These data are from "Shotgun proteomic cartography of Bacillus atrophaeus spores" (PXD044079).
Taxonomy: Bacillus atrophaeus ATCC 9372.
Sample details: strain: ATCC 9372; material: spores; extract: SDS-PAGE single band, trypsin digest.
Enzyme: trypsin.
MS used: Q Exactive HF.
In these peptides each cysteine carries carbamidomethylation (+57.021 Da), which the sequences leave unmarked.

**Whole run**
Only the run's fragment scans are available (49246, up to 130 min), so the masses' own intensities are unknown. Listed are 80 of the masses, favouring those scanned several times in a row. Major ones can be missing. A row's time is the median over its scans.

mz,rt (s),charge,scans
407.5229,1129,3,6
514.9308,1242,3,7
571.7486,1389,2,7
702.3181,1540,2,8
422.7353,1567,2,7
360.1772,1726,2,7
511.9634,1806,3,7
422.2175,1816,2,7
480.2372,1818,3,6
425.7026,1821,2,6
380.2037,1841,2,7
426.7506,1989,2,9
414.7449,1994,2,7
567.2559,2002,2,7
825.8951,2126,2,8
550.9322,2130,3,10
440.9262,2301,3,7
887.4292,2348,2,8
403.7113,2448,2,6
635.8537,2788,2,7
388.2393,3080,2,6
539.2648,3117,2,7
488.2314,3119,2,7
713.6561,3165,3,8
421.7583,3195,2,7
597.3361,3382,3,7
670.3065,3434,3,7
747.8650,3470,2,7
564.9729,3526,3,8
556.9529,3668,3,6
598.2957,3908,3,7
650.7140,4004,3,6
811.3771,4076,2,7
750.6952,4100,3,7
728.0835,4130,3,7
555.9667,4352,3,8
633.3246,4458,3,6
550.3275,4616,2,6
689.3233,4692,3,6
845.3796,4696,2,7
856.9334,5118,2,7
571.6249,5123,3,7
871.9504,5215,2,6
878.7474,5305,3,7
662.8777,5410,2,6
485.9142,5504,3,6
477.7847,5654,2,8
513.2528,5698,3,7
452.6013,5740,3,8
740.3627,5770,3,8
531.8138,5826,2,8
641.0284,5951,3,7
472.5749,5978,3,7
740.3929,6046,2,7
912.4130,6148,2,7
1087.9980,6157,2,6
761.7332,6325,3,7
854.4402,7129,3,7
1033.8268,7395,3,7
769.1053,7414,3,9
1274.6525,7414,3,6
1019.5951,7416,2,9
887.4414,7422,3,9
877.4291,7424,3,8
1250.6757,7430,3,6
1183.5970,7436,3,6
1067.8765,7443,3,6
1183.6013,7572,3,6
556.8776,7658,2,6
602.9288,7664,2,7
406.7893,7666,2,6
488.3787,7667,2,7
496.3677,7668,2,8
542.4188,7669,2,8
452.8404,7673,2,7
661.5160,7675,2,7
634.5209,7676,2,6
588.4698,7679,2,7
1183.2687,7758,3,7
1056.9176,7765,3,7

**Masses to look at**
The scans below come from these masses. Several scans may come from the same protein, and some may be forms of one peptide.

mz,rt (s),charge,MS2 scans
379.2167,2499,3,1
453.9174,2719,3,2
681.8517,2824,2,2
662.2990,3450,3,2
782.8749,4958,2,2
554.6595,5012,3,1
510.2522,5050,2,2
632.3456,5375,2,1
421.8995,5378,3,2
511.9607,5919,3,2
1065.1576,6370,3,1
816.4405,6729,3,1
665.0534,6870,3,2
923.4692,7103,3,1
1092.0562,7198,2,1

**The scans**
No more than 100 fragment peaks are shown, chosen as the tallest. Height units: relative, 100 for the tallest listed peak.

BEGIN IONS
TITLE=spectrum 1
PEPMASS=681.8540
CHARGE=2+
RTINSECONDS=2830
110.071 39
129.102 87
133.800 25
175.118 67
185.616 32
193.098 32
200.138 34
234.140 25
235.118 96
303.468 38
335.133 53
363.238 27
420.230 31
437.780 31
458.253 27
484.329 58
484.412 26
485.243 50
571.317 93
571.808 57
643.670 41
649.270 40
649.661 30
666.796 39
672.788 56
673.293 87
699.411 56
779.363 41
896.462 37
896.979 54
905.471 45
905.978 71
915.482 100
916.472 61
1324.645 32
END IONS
Candidate: GYNLSEKPEGIR
Probability correct: 0.99
Alternatives: -
From: Hydrolase (BATR1942_01860, A0ABN3Z783)
Fragment ions:
y8+ 915.48
y5+ 571.32
y1+ 175.12
y10++ 571.81
y6+ 699.41
b3+ 335.13
a2+ 193.10

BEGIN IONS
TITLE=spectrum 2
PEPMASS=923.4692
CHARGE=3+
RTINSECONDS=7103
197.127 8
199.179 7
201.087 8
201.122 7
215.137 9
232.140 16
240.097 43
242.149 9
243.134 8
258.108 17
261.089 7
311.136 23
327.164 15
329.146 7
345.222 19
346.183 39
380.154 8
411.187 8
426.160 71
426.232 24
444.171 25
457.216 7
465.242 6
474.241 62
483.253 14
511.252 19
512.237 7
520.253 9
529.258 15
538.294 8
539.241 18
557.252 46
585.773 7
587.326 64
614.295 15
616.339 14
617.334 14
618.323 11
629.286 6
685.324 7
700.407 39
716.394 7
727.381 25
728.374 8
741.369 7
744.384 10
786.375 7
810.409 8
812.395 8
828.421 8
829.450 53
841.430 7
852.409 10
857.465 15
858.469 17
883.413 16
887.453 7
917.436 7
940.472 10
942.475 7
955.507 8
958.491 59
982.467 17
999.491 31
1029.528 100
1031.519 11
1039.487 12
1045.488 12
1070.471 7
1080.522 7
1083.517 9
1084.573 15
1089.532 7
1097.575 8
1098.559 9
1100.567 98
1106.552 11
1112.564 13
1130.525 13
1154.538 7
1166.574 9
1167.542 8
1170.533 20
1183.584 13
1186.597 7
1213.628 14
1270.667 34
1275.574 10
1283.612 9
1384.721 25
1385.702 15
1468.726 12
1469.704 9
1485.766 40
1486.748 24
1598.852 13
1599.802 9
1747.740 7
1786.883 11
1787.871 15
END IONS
Candidate: EQADIPTGAVGMITNGLAAEEILQNGR
Probability correct: 0.99
Alternatives: -
From: NADPH dehydrogenase (namA, A0ABM5LYM7)
Fragment ions:
y9+ 1029.53
y10+ 1100.57
b4-H2O+ 426.16
y5+ 587.33
y4+ 474.24
y8+ 958.49
y7+ 829.45
b5+ 557.25
b2-H2O+ 240.10
y14+ 1485.77
y3+ 346.18
y6+ 700.41
y12+ 1270.67
y13+ 1384.72
b4+ 444.17
internal-PTGAV 426.23
b3-H2O+ 311.14
b12+ 1170.53
b5-H2O+ 539.24
b10+ 982.47
b2+ 258.11
b9+ 883.41
y2+ 232.14
internal-PTGA 327.16
a5+ 529.26
internal-PTGAVG 483.25
y15+ 1598.85
y14-NH3+ 1468.73
b11+ 1039.49
y17+ 1786.88
y22++ 1106.55
y8-H2O+ 940.47
internal-LQ 242.15
b13+ 1283.61
internal-IT 215.14
internal-EI 243.13
y22-H2O++ 1097.58
internal-IT-H2O 197.13
internal-AE 201.09
b3+ 329.15
y4-NH3+ 457.22

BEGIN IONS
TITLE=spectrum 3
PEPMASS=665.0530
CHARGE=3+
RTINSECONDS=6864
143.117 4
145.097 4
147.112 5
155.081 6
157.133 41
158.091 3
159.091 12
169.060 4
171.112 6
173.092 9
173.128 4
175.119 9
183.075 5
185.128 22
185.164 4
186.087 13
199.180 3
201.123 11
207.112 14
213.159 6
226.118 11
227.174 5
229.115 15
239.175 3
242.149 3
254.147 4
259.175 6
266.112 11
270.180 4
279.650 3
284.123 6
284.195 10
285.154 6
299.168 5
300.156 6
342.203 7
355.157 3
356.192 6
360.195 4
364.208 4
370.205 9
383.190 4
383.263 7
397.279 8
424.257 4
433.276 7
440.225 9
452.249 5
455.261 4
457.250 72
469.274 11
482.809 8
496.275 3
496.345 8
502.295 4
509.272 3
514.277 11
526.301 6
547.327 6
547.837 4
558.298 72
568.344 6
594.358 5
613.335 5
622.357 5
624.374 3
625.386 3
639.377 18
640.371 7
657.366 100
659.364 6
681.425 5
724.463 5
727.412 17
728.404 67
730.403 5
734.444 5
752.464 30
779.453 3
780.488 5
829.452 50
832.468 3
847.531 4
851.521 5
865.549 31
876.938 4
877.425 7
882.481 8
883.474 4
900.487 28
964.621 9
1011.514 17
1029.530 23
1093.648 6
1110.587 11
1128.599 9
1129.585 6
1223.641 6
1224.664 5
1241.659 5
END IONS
Candidate: AIGQVGLIIVEATAVTPQGR
Probability correct: 0.99
Alternatives: -
From: NADPH dehydrogenase (namA, A0ABM5LYM7)
Fragment ions:
y6+ 657.37
y5+ 558.30
y4+ 457.25
y7+ 728.40
y8+ 829.45
a2+ 157.13
b9+ 865.55
b8+ 752.46
y9+ 900.49
y10+ 1029.53
b2+ 185.13
b7+ 639.38
y10-H2O+ 1011.51
internal-GQ 186.09
internal-VT 201.12
y11-H2O+ 1110.59
b5+ 469.27
internal-PQ 226.12
internal-GLI 284.20
internal-AT 173.09
y4-NH3+ 440.23
b10+ 964.62
y1+ 175.12
b4+ 370.21
y11+ 1128.60
internal-GLII 397.28
y9-H2O+ 882.48
internal-VGLI 383.26
internal-IVE 342.20
internal-AT-H2O 155.08
internal-IV 213.16
internal-IG 171.11
b11+ 1093.65
y7-NH3++ 356.19
internal-VEA 300.16
b6+ 526.30
internal-GQV 285.15
internal-IGQ 299.17
b7-NH3+ 622.36
internal-LI 227.17
y12-NH3+ 1224.66
b5-NH3+ 452.25
internal-VGL 270.18
internal-IV-CO 185.16
y3+ 360.20
internal-AT-CO 145.10
internal-IG-CO 143.12
b9-H2O+ 847.53
internal-VT-CO 173.13
internal-LI-CO 199.18
y1-NH3+ 158.09
y5++ 279.65
b6-NH3+ 509.27
b3+ 242.15

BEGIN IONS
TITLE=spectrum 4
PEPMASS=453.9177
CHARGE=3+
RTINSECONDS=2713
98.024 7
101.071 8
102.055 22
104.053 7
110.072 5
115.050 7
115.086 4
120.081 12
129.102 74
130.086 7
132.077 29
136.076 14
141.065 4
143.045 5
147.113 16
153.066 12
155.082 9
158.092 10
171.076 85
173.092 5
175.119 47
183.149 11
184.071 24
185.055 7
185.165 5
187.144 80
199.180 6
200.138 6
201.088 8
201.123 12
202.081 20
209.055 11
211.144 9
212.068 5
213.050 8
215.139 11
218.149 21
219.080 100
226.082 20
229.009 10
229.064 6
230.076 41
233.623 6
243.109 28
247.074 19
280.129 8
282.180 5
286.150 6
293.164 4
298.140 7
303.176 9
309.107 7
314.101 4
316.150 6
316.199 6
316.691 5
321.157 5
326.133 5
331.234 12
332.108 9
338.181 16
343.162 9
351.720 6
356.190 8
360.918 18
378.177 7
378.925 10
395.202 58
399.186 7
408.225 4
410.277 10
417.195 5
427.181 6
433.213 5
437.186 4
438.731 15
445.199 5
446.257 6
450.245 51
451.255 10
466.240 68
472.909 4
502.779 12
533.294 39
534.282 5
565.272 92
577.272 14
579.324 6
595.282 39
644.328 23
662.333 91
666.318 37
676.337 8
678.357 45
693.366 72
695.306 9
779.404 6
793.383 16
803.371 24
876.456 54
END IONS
Candidate: NQIKPLAEAGYR
Probability correct: 0.99
Alternatives: -
From: Hydrolase (BATR1942_01860, A0ABN3Z783)
Fragment ions:
y4+ 466.24
y3+ 395.20
y8+ 876.46
y1+ 175.12
y5+ 595.28
y6+ 666.32
b2+ 243.11
E immonium 102.06
b2-NH3+ 226.08
y2+ 338.18
y8++ 438.73
y5-H2O+ 577.27
Y immonium 136.08
y9++ 502.78
y1-NH3+ 158.09
internal-KPLA 410.28
Q immonium 101.07
b3+ 356.19
y3-NH3+ 378.18
y4++ 233.62
y7+ 779.40
y2-NH3+ 321.16
internal-PLA 282.18
Looks chimeric with: NDIDFQR (2+), giving b2+ 230.08, y2+ 303.18, b3+ 343.16, y3+ 450.25, y4+ 565.27, y5+ 678.36, y6+ 793.38

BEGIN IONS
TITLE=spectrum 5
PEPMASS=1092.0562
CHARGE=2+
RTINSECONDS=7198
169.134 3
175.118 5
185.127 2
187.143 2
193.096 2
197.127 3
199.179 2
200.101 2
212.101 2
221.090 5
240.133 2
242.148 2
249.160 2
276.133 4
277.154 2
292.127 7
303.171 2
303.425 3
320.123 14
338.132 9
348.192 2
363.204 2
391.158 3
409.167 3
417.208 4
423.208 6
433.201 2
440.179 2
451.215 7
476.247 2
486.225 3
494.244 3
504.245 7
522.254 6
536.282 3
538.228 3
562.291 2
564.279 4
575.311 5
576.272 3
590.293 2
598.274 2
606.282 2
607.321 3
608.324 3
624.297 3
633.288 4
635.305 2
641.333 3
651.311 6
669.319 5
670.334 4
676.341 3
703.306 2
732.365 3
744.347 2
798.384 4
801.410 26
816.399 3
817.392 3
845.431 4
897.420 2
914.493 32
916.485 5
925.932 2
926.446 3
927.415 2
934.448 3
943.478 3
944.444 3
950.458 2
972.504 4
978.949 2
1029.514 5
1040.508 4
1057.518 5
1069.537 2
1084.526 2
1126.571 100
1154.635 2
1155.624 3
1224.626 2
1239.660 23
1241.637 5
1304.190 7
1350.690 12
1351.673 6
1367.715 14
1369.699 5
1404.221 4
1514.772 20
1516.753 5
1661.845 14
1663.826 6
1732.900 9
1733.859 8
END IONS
Candidate: SSYIAFFQLPDIPEASLER
Probability correct: 0.99
Alternatives: -
From: Hydrolase (BATR1942_01860, A0ABN3Z783)
Fragment ions:
y10+ 1126.57
y8+ 914.49
y7+ 801.41
y11+ 1239.66
y13+ 1514.77
y12+ 1367.72
b3-H2O+ 320.12
y14+ 1661.85
y12-NH3+ 1350.69
y15+ 1732.90
b3+ 338.13
b5-H2O+ 504.25
b4+ 451.22
b5+ 522.25
b6-H2O+ 651.31
b9+ 1057.52
y1+ 175.12
y5+ 575.31
b6+ 669.32
y9+ 1029.51
b7-H2O+ 798.38
b9-NH3+ 1040.51
internal-FQ 276.13
b8+ 944.44
b7+ 816.40
internal-FFQL 536.28
b8-H2O+ 926.45
internal-YIA 348.19
b8-NH3+ 927.42
b4-H2O+ 433.20
internal-QL 242.15
internal-YI 277.15
internal-YI-CO 249.16
internal-IA 185.13

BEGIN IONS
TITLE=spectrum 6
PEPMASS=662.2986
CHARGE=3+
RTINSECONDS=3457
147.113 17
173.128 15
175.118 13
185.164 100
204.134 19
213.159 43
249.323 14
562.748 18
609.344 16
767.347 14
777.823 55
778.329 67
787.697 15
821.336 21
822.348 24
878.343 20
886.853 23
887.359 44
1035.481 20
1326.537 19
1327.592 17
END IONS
Candidate: IVMSPMCMYSSHNKDGK
Probability correct: 0.90
Alternatives: -
From: NADPH dehydrogenase (namA, A0ABM5LYM7)
Fragment ions:
a2+ 185.16
y13++ iso1 778.33
y13++ 777.82
y15++ iso1 887.36
b2+ 213.16
y15++ 886.85
y14++ 821.34
y15-NH3++ 878.34
y9+ 1035.48
y2+ 204.13
y11+ 1326.54
y1+ 147.11

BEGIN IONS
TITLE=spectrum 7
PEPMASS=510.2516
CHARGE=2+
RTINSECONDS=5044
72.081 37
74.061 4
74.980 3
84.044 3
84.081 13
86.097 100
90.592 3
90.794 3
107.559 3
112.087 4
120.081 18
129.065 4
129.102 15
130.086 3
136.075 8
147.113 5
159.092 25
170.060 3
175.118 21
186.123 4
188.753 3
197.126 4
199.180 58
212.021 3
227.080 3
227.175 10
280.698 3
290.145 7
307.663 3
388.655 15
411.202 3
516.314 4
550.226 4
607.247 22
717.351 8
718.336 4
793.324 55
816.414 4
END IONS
Candidate: LIWGMEDR
Probability correct: 0.99
Alternatives: -
From: Hydrolase (BATR1942_01860, A0ABN3Z783)
Fragment ions:
L/I immonium 86.10
a2+ 199.18
y6+ 793.32
W immonium 159.09
y5+ 607.25
y1+ 175.12
y6-NH3++ 388.66
b2+ 227.18
y2+ 290.15
y4+ 550.23
R-NH3 immonium 112.09
E-H2O immonium 84.04

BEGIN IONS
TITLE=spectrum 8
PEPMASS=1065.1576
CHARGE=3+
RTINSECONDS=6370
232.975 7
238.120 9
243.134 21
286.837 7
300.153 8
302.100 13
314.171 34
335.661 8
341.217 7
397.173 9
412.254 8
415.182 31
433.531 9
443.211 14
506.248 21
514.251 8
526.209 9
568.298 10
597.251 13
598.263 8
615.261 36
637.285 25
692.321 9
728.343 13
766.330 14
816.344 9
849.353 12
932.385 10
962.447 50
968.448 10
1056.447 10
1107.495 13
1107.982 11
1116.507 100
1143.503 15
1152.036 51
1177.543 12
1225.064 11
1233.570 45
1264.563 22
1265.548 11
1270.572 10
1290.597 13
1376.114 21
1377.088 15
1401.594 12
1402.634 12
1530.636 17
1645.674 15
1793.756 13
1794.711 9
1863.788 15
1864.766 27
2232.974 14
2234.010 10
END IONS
Candidate: AELEGDIYAPSAIAFDEHSNTPVEMTEEK
Probability correct: 0.99
Alternatives: -
From: NADPH dehydrogenase (namA, A0ABM5LYM7)
Fragment ions:
b21++ 1116.51
y21++ 1152.04
b9+ 962.45
y22++ 1233.57
b6+ 615.26
b3+ 314.17
internal-LEGD 415.18
y5+ 637.29
y11+ 1264.56
internal-EL 243.13
y4+ 506.25
y25++ 1376.11
y14+ 1645.67
y16+ 1863.79
y21-NH3++ 1143.50
y6+ 766.33
b4+ 443.21
b7+ 728.34
internal-EGD 302.10
b6-H2O+ 597.25
b21-H2O++ 1107.50
y10+ 1177.54
b21-NH3++ 1107.98
y22-NH3++ 1225.06
b24-NH3++ 1270.57
y12-H2O++ 692.32
internal-LEG 300.15

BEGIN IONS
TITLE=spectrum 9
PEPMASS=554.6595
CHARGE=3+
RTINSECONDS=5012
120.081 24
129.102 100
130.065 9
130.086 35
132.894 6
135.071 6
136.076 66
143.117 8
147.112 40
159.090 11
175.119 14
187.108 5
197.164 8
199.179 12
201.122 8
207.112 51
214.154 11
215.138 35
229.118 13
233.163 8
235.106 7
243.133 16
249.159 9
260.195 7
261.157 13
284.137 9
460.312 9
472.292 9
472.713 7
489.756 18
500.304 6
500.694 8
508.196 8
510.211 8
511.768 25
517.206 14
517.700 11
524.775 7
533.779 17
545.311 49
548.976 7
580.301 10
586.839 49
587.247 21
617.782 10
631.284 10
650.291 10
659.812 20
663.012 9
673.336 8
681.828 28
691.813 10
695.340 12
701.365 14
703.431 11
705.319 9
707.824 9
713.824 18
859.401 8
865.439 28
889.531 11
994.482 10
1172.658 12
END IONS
Candidate: KLFTPWSVKDVTIK
Probability correct: 0.90
Alternatives: -
From: NADPH dehydrogenase (namA, A0ABM5LYM7)
Fragment ions:
y1-H2O+ 129.10
y10++ 586.84
y1+ 147.11
y1-NH3+ 130.09
F immonium 120.08
y10+ 1172.66
y8+ 889.53
W immonium 159.09
y6+ 703.43
y4+ 460.31
b4-H2O+ 472.29
parent-NH3+++ 548.98
y2+ 260.20

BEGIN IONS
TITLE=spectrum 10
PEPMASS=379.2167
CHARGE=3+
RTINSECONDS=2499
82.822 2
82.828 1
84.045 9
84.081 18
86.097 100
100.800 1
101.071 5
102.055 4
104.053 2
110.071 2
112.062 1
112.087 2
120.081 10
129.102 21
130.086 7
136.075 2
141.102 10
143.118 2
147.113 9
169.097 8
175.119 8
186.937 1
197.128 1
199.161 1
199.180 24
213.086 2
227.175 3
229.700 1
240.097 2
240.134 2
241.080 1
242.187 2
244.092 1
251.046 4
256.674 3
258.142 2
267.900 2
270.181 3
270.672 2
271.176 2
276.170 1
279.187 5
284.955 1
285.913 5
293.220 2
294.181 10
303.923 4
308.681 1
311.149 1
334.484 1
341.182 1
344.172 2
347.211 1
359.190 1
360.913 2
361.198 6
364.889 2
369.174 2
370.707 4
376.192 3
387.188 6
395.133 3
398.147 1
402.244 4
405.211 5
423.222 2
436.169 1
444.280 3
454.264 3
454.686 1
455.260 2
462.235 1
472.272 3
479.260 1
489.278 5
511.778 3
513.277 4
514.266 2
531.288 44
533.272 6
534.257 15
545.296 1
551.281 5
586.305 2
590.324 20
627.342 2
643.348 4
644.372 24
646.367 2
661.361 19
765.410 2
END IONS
Candidate: IKETIQEFK
Probability correct: 0.99
Alternatives: -
From: NADPH dehydrogenase (namA, A0ABM5LYM7)
Fragment ions:
L/I immonium 86.10
y1-H2O+ 129.10
K-NH3 immonium 84.08
y4-NH3+ 534.26
F immonium 120.08
y2+ 294.18
y1+ 147.11
E-H2O immonium 84.05
y1-NH3+ 130.09
y4-H2O+ 533.27
Q immonium 101.07
y3-H2O+ 405.21
y4+ 551.28
E immonium 102.06
a4+ 444.28
y8++ 511.78
b4+ 472.27
b4-H2O+ 454.26
y3+ 423.22
b2+ 242.19
y6+ 765.41
y2-H2O+ 276.17
internal-KET-H2O 341.18
internal-KET 359.19

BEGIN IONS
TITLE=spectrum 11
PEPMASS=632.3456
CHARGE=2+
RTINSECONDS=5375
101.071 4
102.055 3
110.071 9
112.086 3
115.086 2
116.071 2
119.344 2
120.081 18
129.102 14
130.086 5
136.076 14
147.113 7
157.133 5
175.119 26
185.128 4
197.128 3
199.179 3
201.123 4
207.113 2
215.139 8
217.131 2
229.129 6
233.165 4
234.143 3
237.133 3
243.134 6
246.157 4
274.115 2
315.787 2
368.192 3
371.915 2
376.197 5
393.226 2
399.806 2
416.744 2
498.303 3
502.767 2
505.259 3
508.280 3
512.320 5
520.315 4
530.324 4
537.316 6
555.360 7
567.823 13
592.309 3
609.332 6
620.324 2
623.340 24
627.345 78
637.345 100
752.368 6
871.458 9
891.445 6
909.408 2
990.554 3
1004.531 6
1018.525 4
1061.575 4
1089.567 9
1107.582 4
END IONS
Candidate: ELLRDPFFAR
Probability correct: 0.99
Alternatives: -
From: NADPH dehydrogenase (namA, A0ABM5LYM7)
Fragment ions:
y5+ 637.35
b5+ 627.35
y1+ 175.12
parent-H2O++ 623.34
F immonium 120.08
y9++ 567.82
b9+ 1089.57
b7+ 871.46
a2+ 215.14
b5-H2O+ 609.33
y2-NH3+ 229.13
b2+ 243.13
y7-NH3+ 891.45
y8-NH3+ 1004.53
y6+ 752.37
b4+ 512.32
y3-NH3+ 376.20
a9+ 1061.58
b8+ 1018.53
y2+ 246.16
R-NH3 immonium 112.09
a1+ 102.06
internal-LLRD 498.30
y8-NH3++ 502.77
y3+ 393.23
y5-NH3+ 620.32

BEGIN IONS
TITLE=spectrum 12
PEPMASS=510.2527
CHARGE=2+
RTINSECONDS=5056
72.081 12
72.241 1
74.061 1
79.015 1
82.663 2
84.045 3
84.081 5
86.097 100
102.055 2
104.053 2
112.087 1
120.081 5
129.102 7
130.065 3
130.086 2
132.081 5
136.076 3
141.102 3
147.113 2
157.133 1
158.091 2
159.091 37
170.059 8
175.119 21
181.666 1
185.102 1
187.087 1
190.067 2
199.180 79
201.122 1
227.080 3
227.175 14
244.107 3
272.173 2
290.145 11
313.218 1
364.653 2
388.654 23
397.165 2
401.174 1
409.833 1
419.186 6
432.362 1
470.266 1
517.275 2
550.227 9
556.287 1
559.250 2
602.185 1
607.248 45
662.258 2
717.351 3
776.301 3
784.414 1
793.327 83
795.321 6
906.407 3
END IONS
Same precursor as scan 7 and at about the same time. The peaks in common include that scan's b2+, y1+, y2+, y4+, y5+ and y6+.
Candidate: LIWGMEDR
Probability correct: 0.99
Alternatives: -
From: Hydrolase (BATR1942_01860, A0ABN3Z783)
Fragment ions:
L/I immonium 86.10
y6+ 793.33
a2+ 199.18
y5+ 607.25
W immonium 159.09
y6-NH3++ 388.65
y1+ 175.12
b2+ 227.18
y2+ 290.15
y4+ 550.23
y3+ 419.19
y7+ 906.41
y6-NH3+ 776.30
internal-WG 244.11
E-H2O immonium 84.05
E immonium 102.06
y6++ 397.17
M immonium 104.05
y1-NH3+ 158.09
y3-H2O+ 401.17
R-NH3 immonium 112.09

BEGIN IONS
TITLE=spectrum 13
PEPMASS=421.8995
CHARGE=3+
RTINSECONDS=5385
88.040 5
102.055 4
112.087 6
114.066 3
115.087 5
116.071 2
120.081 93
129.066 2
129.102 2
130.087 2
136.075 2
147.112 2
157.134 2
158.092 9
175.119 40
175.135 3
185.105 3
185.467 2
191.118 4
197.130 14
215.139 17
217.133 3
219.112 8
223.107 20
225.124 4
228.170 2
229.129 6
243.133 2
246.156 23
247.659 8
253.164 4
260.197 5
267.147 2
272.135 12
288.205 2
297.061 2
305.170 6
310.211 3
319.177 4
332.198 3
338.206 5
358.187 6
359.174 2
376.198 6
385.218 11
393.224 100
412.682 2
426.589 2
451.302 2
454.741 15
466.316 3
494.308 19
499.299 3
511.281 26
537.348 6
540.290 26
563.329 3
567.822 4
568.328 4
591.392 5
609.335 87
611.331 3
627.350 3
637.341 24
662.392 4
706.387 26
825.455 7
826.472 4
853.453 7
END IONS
The same neutral mass as scan 11, at another charge and at about the same time. Shared peaks include that scan's b2+, b5+, y1+, y2+, y3+, y5+ and y9++.
Candidate: ELLRDPFFAR
Probability correct: 0.99
Alternatives: -
From: NADPH dehydrogenase (namA, A0ABM5LYM7)
Fragment ions:
y3+ 393.22
F immonium 120.08
b5-H2O+ 609.34
y1+ 175.12
y8++ 511.28
b6-H2O+ 706.39
y4+ 540.29
y5+ 637.34
y2+ 246.16
b4-H2O+ 494.31
a2+ 215.14
y7++ 454.74
internal-RD 272.14
internal-LRD 385.22
y1-NH3+ 158.09
b4-H2O++ 247.66
internal-FA 219.11
b7-H2O+ 853.45
y2-NH3+ 229.13
y3-NH3+ 376.20
b5-H2O++ 305.17
R-NH3 immonium 112.09
D immonium 88.04
b3-H2O+ 338.21
a1+ 102.06
y5++ 319.18
y9++ iso1 568.33
internal-FA-CO 191.12
b2-H2O+ 225.12
y9++ 567.82
b5+ 627.35
b2+ 243.13

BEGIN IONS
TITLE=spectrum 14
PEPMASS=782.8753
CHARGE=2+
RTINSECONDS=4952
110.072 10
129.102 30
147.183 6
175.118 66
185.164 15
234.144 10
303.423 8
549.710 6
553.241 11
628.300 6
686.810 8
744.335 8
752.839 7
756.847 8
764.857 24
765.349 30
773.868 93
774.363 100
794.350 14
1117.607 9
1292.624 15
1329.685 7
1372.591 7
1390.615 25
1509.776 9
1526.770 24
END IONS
Candidate: none found

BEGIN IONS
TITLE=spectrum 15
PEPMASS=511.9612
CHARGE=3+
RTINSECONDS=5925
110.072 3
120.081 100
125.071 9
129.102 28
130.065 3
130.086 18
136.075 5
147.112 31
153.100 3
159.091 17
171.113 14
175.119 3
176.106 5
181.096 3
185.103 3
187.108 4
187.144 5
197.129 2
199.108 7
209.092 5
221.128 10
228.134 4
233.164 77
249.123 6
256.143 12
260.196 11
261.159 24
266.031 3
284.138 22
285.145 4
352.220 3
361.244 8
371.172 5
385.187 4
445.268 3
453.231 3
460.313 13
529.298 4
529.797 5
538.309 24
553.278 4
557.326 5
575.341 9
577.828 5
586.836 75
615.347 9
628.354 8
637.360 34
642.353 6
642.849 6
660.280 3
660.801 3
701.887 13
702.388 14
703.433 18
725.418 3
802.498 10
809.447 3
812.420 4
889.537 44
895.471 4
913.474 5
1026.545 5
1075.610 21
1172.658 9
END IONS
Against scan 9, the neutral mass is about 128.09 Da lighter. The peaks in common include that scan's y1+, y2+, y4+, y6+, y8+, y10+ and y10++.
Candidate: LFTPWSVKDVTIK
Probability correct: 0.99
Alternatives: -
From: NADPH dehydrogenase (namA, A0ABM5LYM7)
Fragment ions:
F immonium 120.08
a2+ 233.16
y10++ 586.84
y8+ 889.54
y11++ 637.36
y1+ 147.11
y1-H2O+ 129.10
y9++ 538.31
b2+ 261.16
internal-PW 284.14
y9+ 1075.61
y6+ 703.43
y1-NH3+ 130.09
W immonium 159.09
internal-TP-CO 171.11
y12-H2O++ iso1 702.39
y4+ 460.31
y12-H2O++ 701.89
internal-PW-CO 256.14
y2+ 260.20
internal-FT-CO 221.13
y7+ 802.50
y5+ 575.34
y10+ 1172.66
y11-H2O++ 628.35
y3+ 361.24
internal-TP 199.11
internal-FT 249.12
internal-PWS 371.17
y5-H2O+ 557.33
y9-NH3++ 529.80
y10-H2O++ 577.83
internal-SV 187.11
internal-TPW 385.19
internal-TP-H2O 181.10
y6++ 352.22
y8++ 445.27

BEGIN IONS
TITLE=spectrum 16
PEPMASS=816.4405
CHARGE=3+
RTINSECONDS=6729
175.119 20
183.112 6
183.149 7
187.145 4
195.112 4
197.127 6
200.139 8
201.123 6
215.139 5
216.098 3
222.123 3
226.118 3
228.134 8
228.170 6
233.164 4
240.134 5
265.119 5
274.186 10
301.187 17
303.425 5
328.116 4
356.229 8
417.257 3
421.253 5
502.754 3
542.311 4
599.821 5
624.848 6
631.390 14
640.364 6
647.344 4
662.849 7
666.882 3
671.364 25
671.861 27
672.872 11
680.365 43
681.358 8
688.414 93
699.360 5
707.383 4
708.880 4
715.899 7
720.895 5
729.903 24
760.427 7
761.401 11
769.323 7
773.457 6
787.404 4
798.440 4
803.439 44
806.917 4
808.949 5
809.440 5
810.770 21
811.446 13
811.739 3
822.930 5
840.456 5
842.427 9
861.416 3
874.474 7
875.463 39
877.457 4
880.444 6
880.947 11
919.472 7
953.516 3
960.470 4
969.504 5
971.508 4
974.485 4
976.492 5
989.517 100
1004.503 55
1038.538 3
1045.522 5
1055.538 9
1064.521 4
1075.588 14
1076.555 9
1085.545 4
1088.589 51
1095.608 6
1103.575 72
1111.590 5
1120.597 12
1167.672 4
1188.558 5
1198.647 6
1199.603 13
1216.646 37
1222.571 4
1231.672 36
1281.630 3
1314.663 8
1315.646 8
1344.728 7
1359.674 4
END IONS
Candidate: FLRETIDEVKQVWDGPLFVR
Probability correct: 0.99
Alternatives: -
From: NADPH dehydrogenase (namA, A0ABM5LYM7)
Fragment ions:
y8+ 989.52
y6+ 688.41
b9+ 1103.58
b8+ 1004.50
y9+ 1088.59
y7+ 803.44
b11++ 680.37
b7+ 875.46
y10+ 1216.65
b10+ 1231.67
b11-NH3++ 671.86
b11-H2O++ 671.36
b12++ 729.90
parent-NH3+++ 810.77
y1+ 175.12
y5+ 631.39
y10-NH3+ 1199.60
y11++ 672.87
b14++ iso1 880.95
y2+ 274.19
internal-VKQ 356.23
internal-QV 228.13
internal-QV-CO 200.14
b6+ 760.43
y11+ 1344.73
internal-VK 228.17
y10-H2O+ 1198.65
internal-TI-H2O 197.13
b14++ 880.44
b12-H2O++ 720.90
internal-TI 215.14
y3+ 421.25
y10-H2O++ 599.82
b13++ 822.93
b9-H2O+ 1085.55
internal-TI-CO 187.15
a2+ 233.16
internal-KQVW 542.31
b5+ 647.34
y8-H2O+ 971.51
b3+ 417.26
b8++ 502.75

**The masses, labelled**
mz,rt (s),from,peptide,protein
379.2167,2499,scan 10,IKETIQEFK,namA
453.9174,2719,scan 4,NQIKPLAEAGYR,Hydrolase (A0ABN3Z783)
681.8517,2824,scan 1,GYNLSEKPEGIR,Hydrolase (A0ABN3Z783)
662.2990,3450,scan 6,IVMSPMCMYSSHNKDGK,namA
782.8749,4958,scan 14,unlabelled,-
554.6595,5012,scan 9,KLFTPWSVKDVTIK,namA
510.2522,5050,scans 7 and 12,LIWGMEDR,Hydrolase (A0ABN3Z783)
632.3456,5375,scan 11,ELLRDPFFAR,namA
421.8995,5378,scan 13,ELLRDPFFAR,namA
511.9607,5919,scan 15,LFTPWSVKDVTIK,namA
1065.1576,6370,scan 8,AELEGDIYAPSAIAFDEHSNTPVEMTEEK,namA
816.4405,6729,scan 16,FLRETIDEVKQVWDGPLFVR,namA
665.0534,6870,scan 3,AIGQVGLIIVEATAVTPQGR,namA
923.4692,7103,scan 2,EQADIPTGAVGMITNGLAAEEILQNGR,namA
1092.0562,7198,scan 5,SSYIAFFQLPDIPEASLER,Hydrolase (A0ABN3Z783)

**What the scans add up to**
- Scans 1, 4, 5, 7 and 12: 4 peptides of Hydrolase (BATR1942_01860, A0ABN3Z783). These scans cover residues 44-55, 63-74, 148-166 and 231-238 of its 288 residues.
- Scans 2, 3, 6, 8, 9, 10, 11, 13, 15 and 16: 9 peptides of NADPH dehydrogenase (namA, A0ABM5LYM7). These scans cover residues 4-17, 20-36, 49-68, 110-147, 196-215, 274-300 and 309-318 of its 338 residues.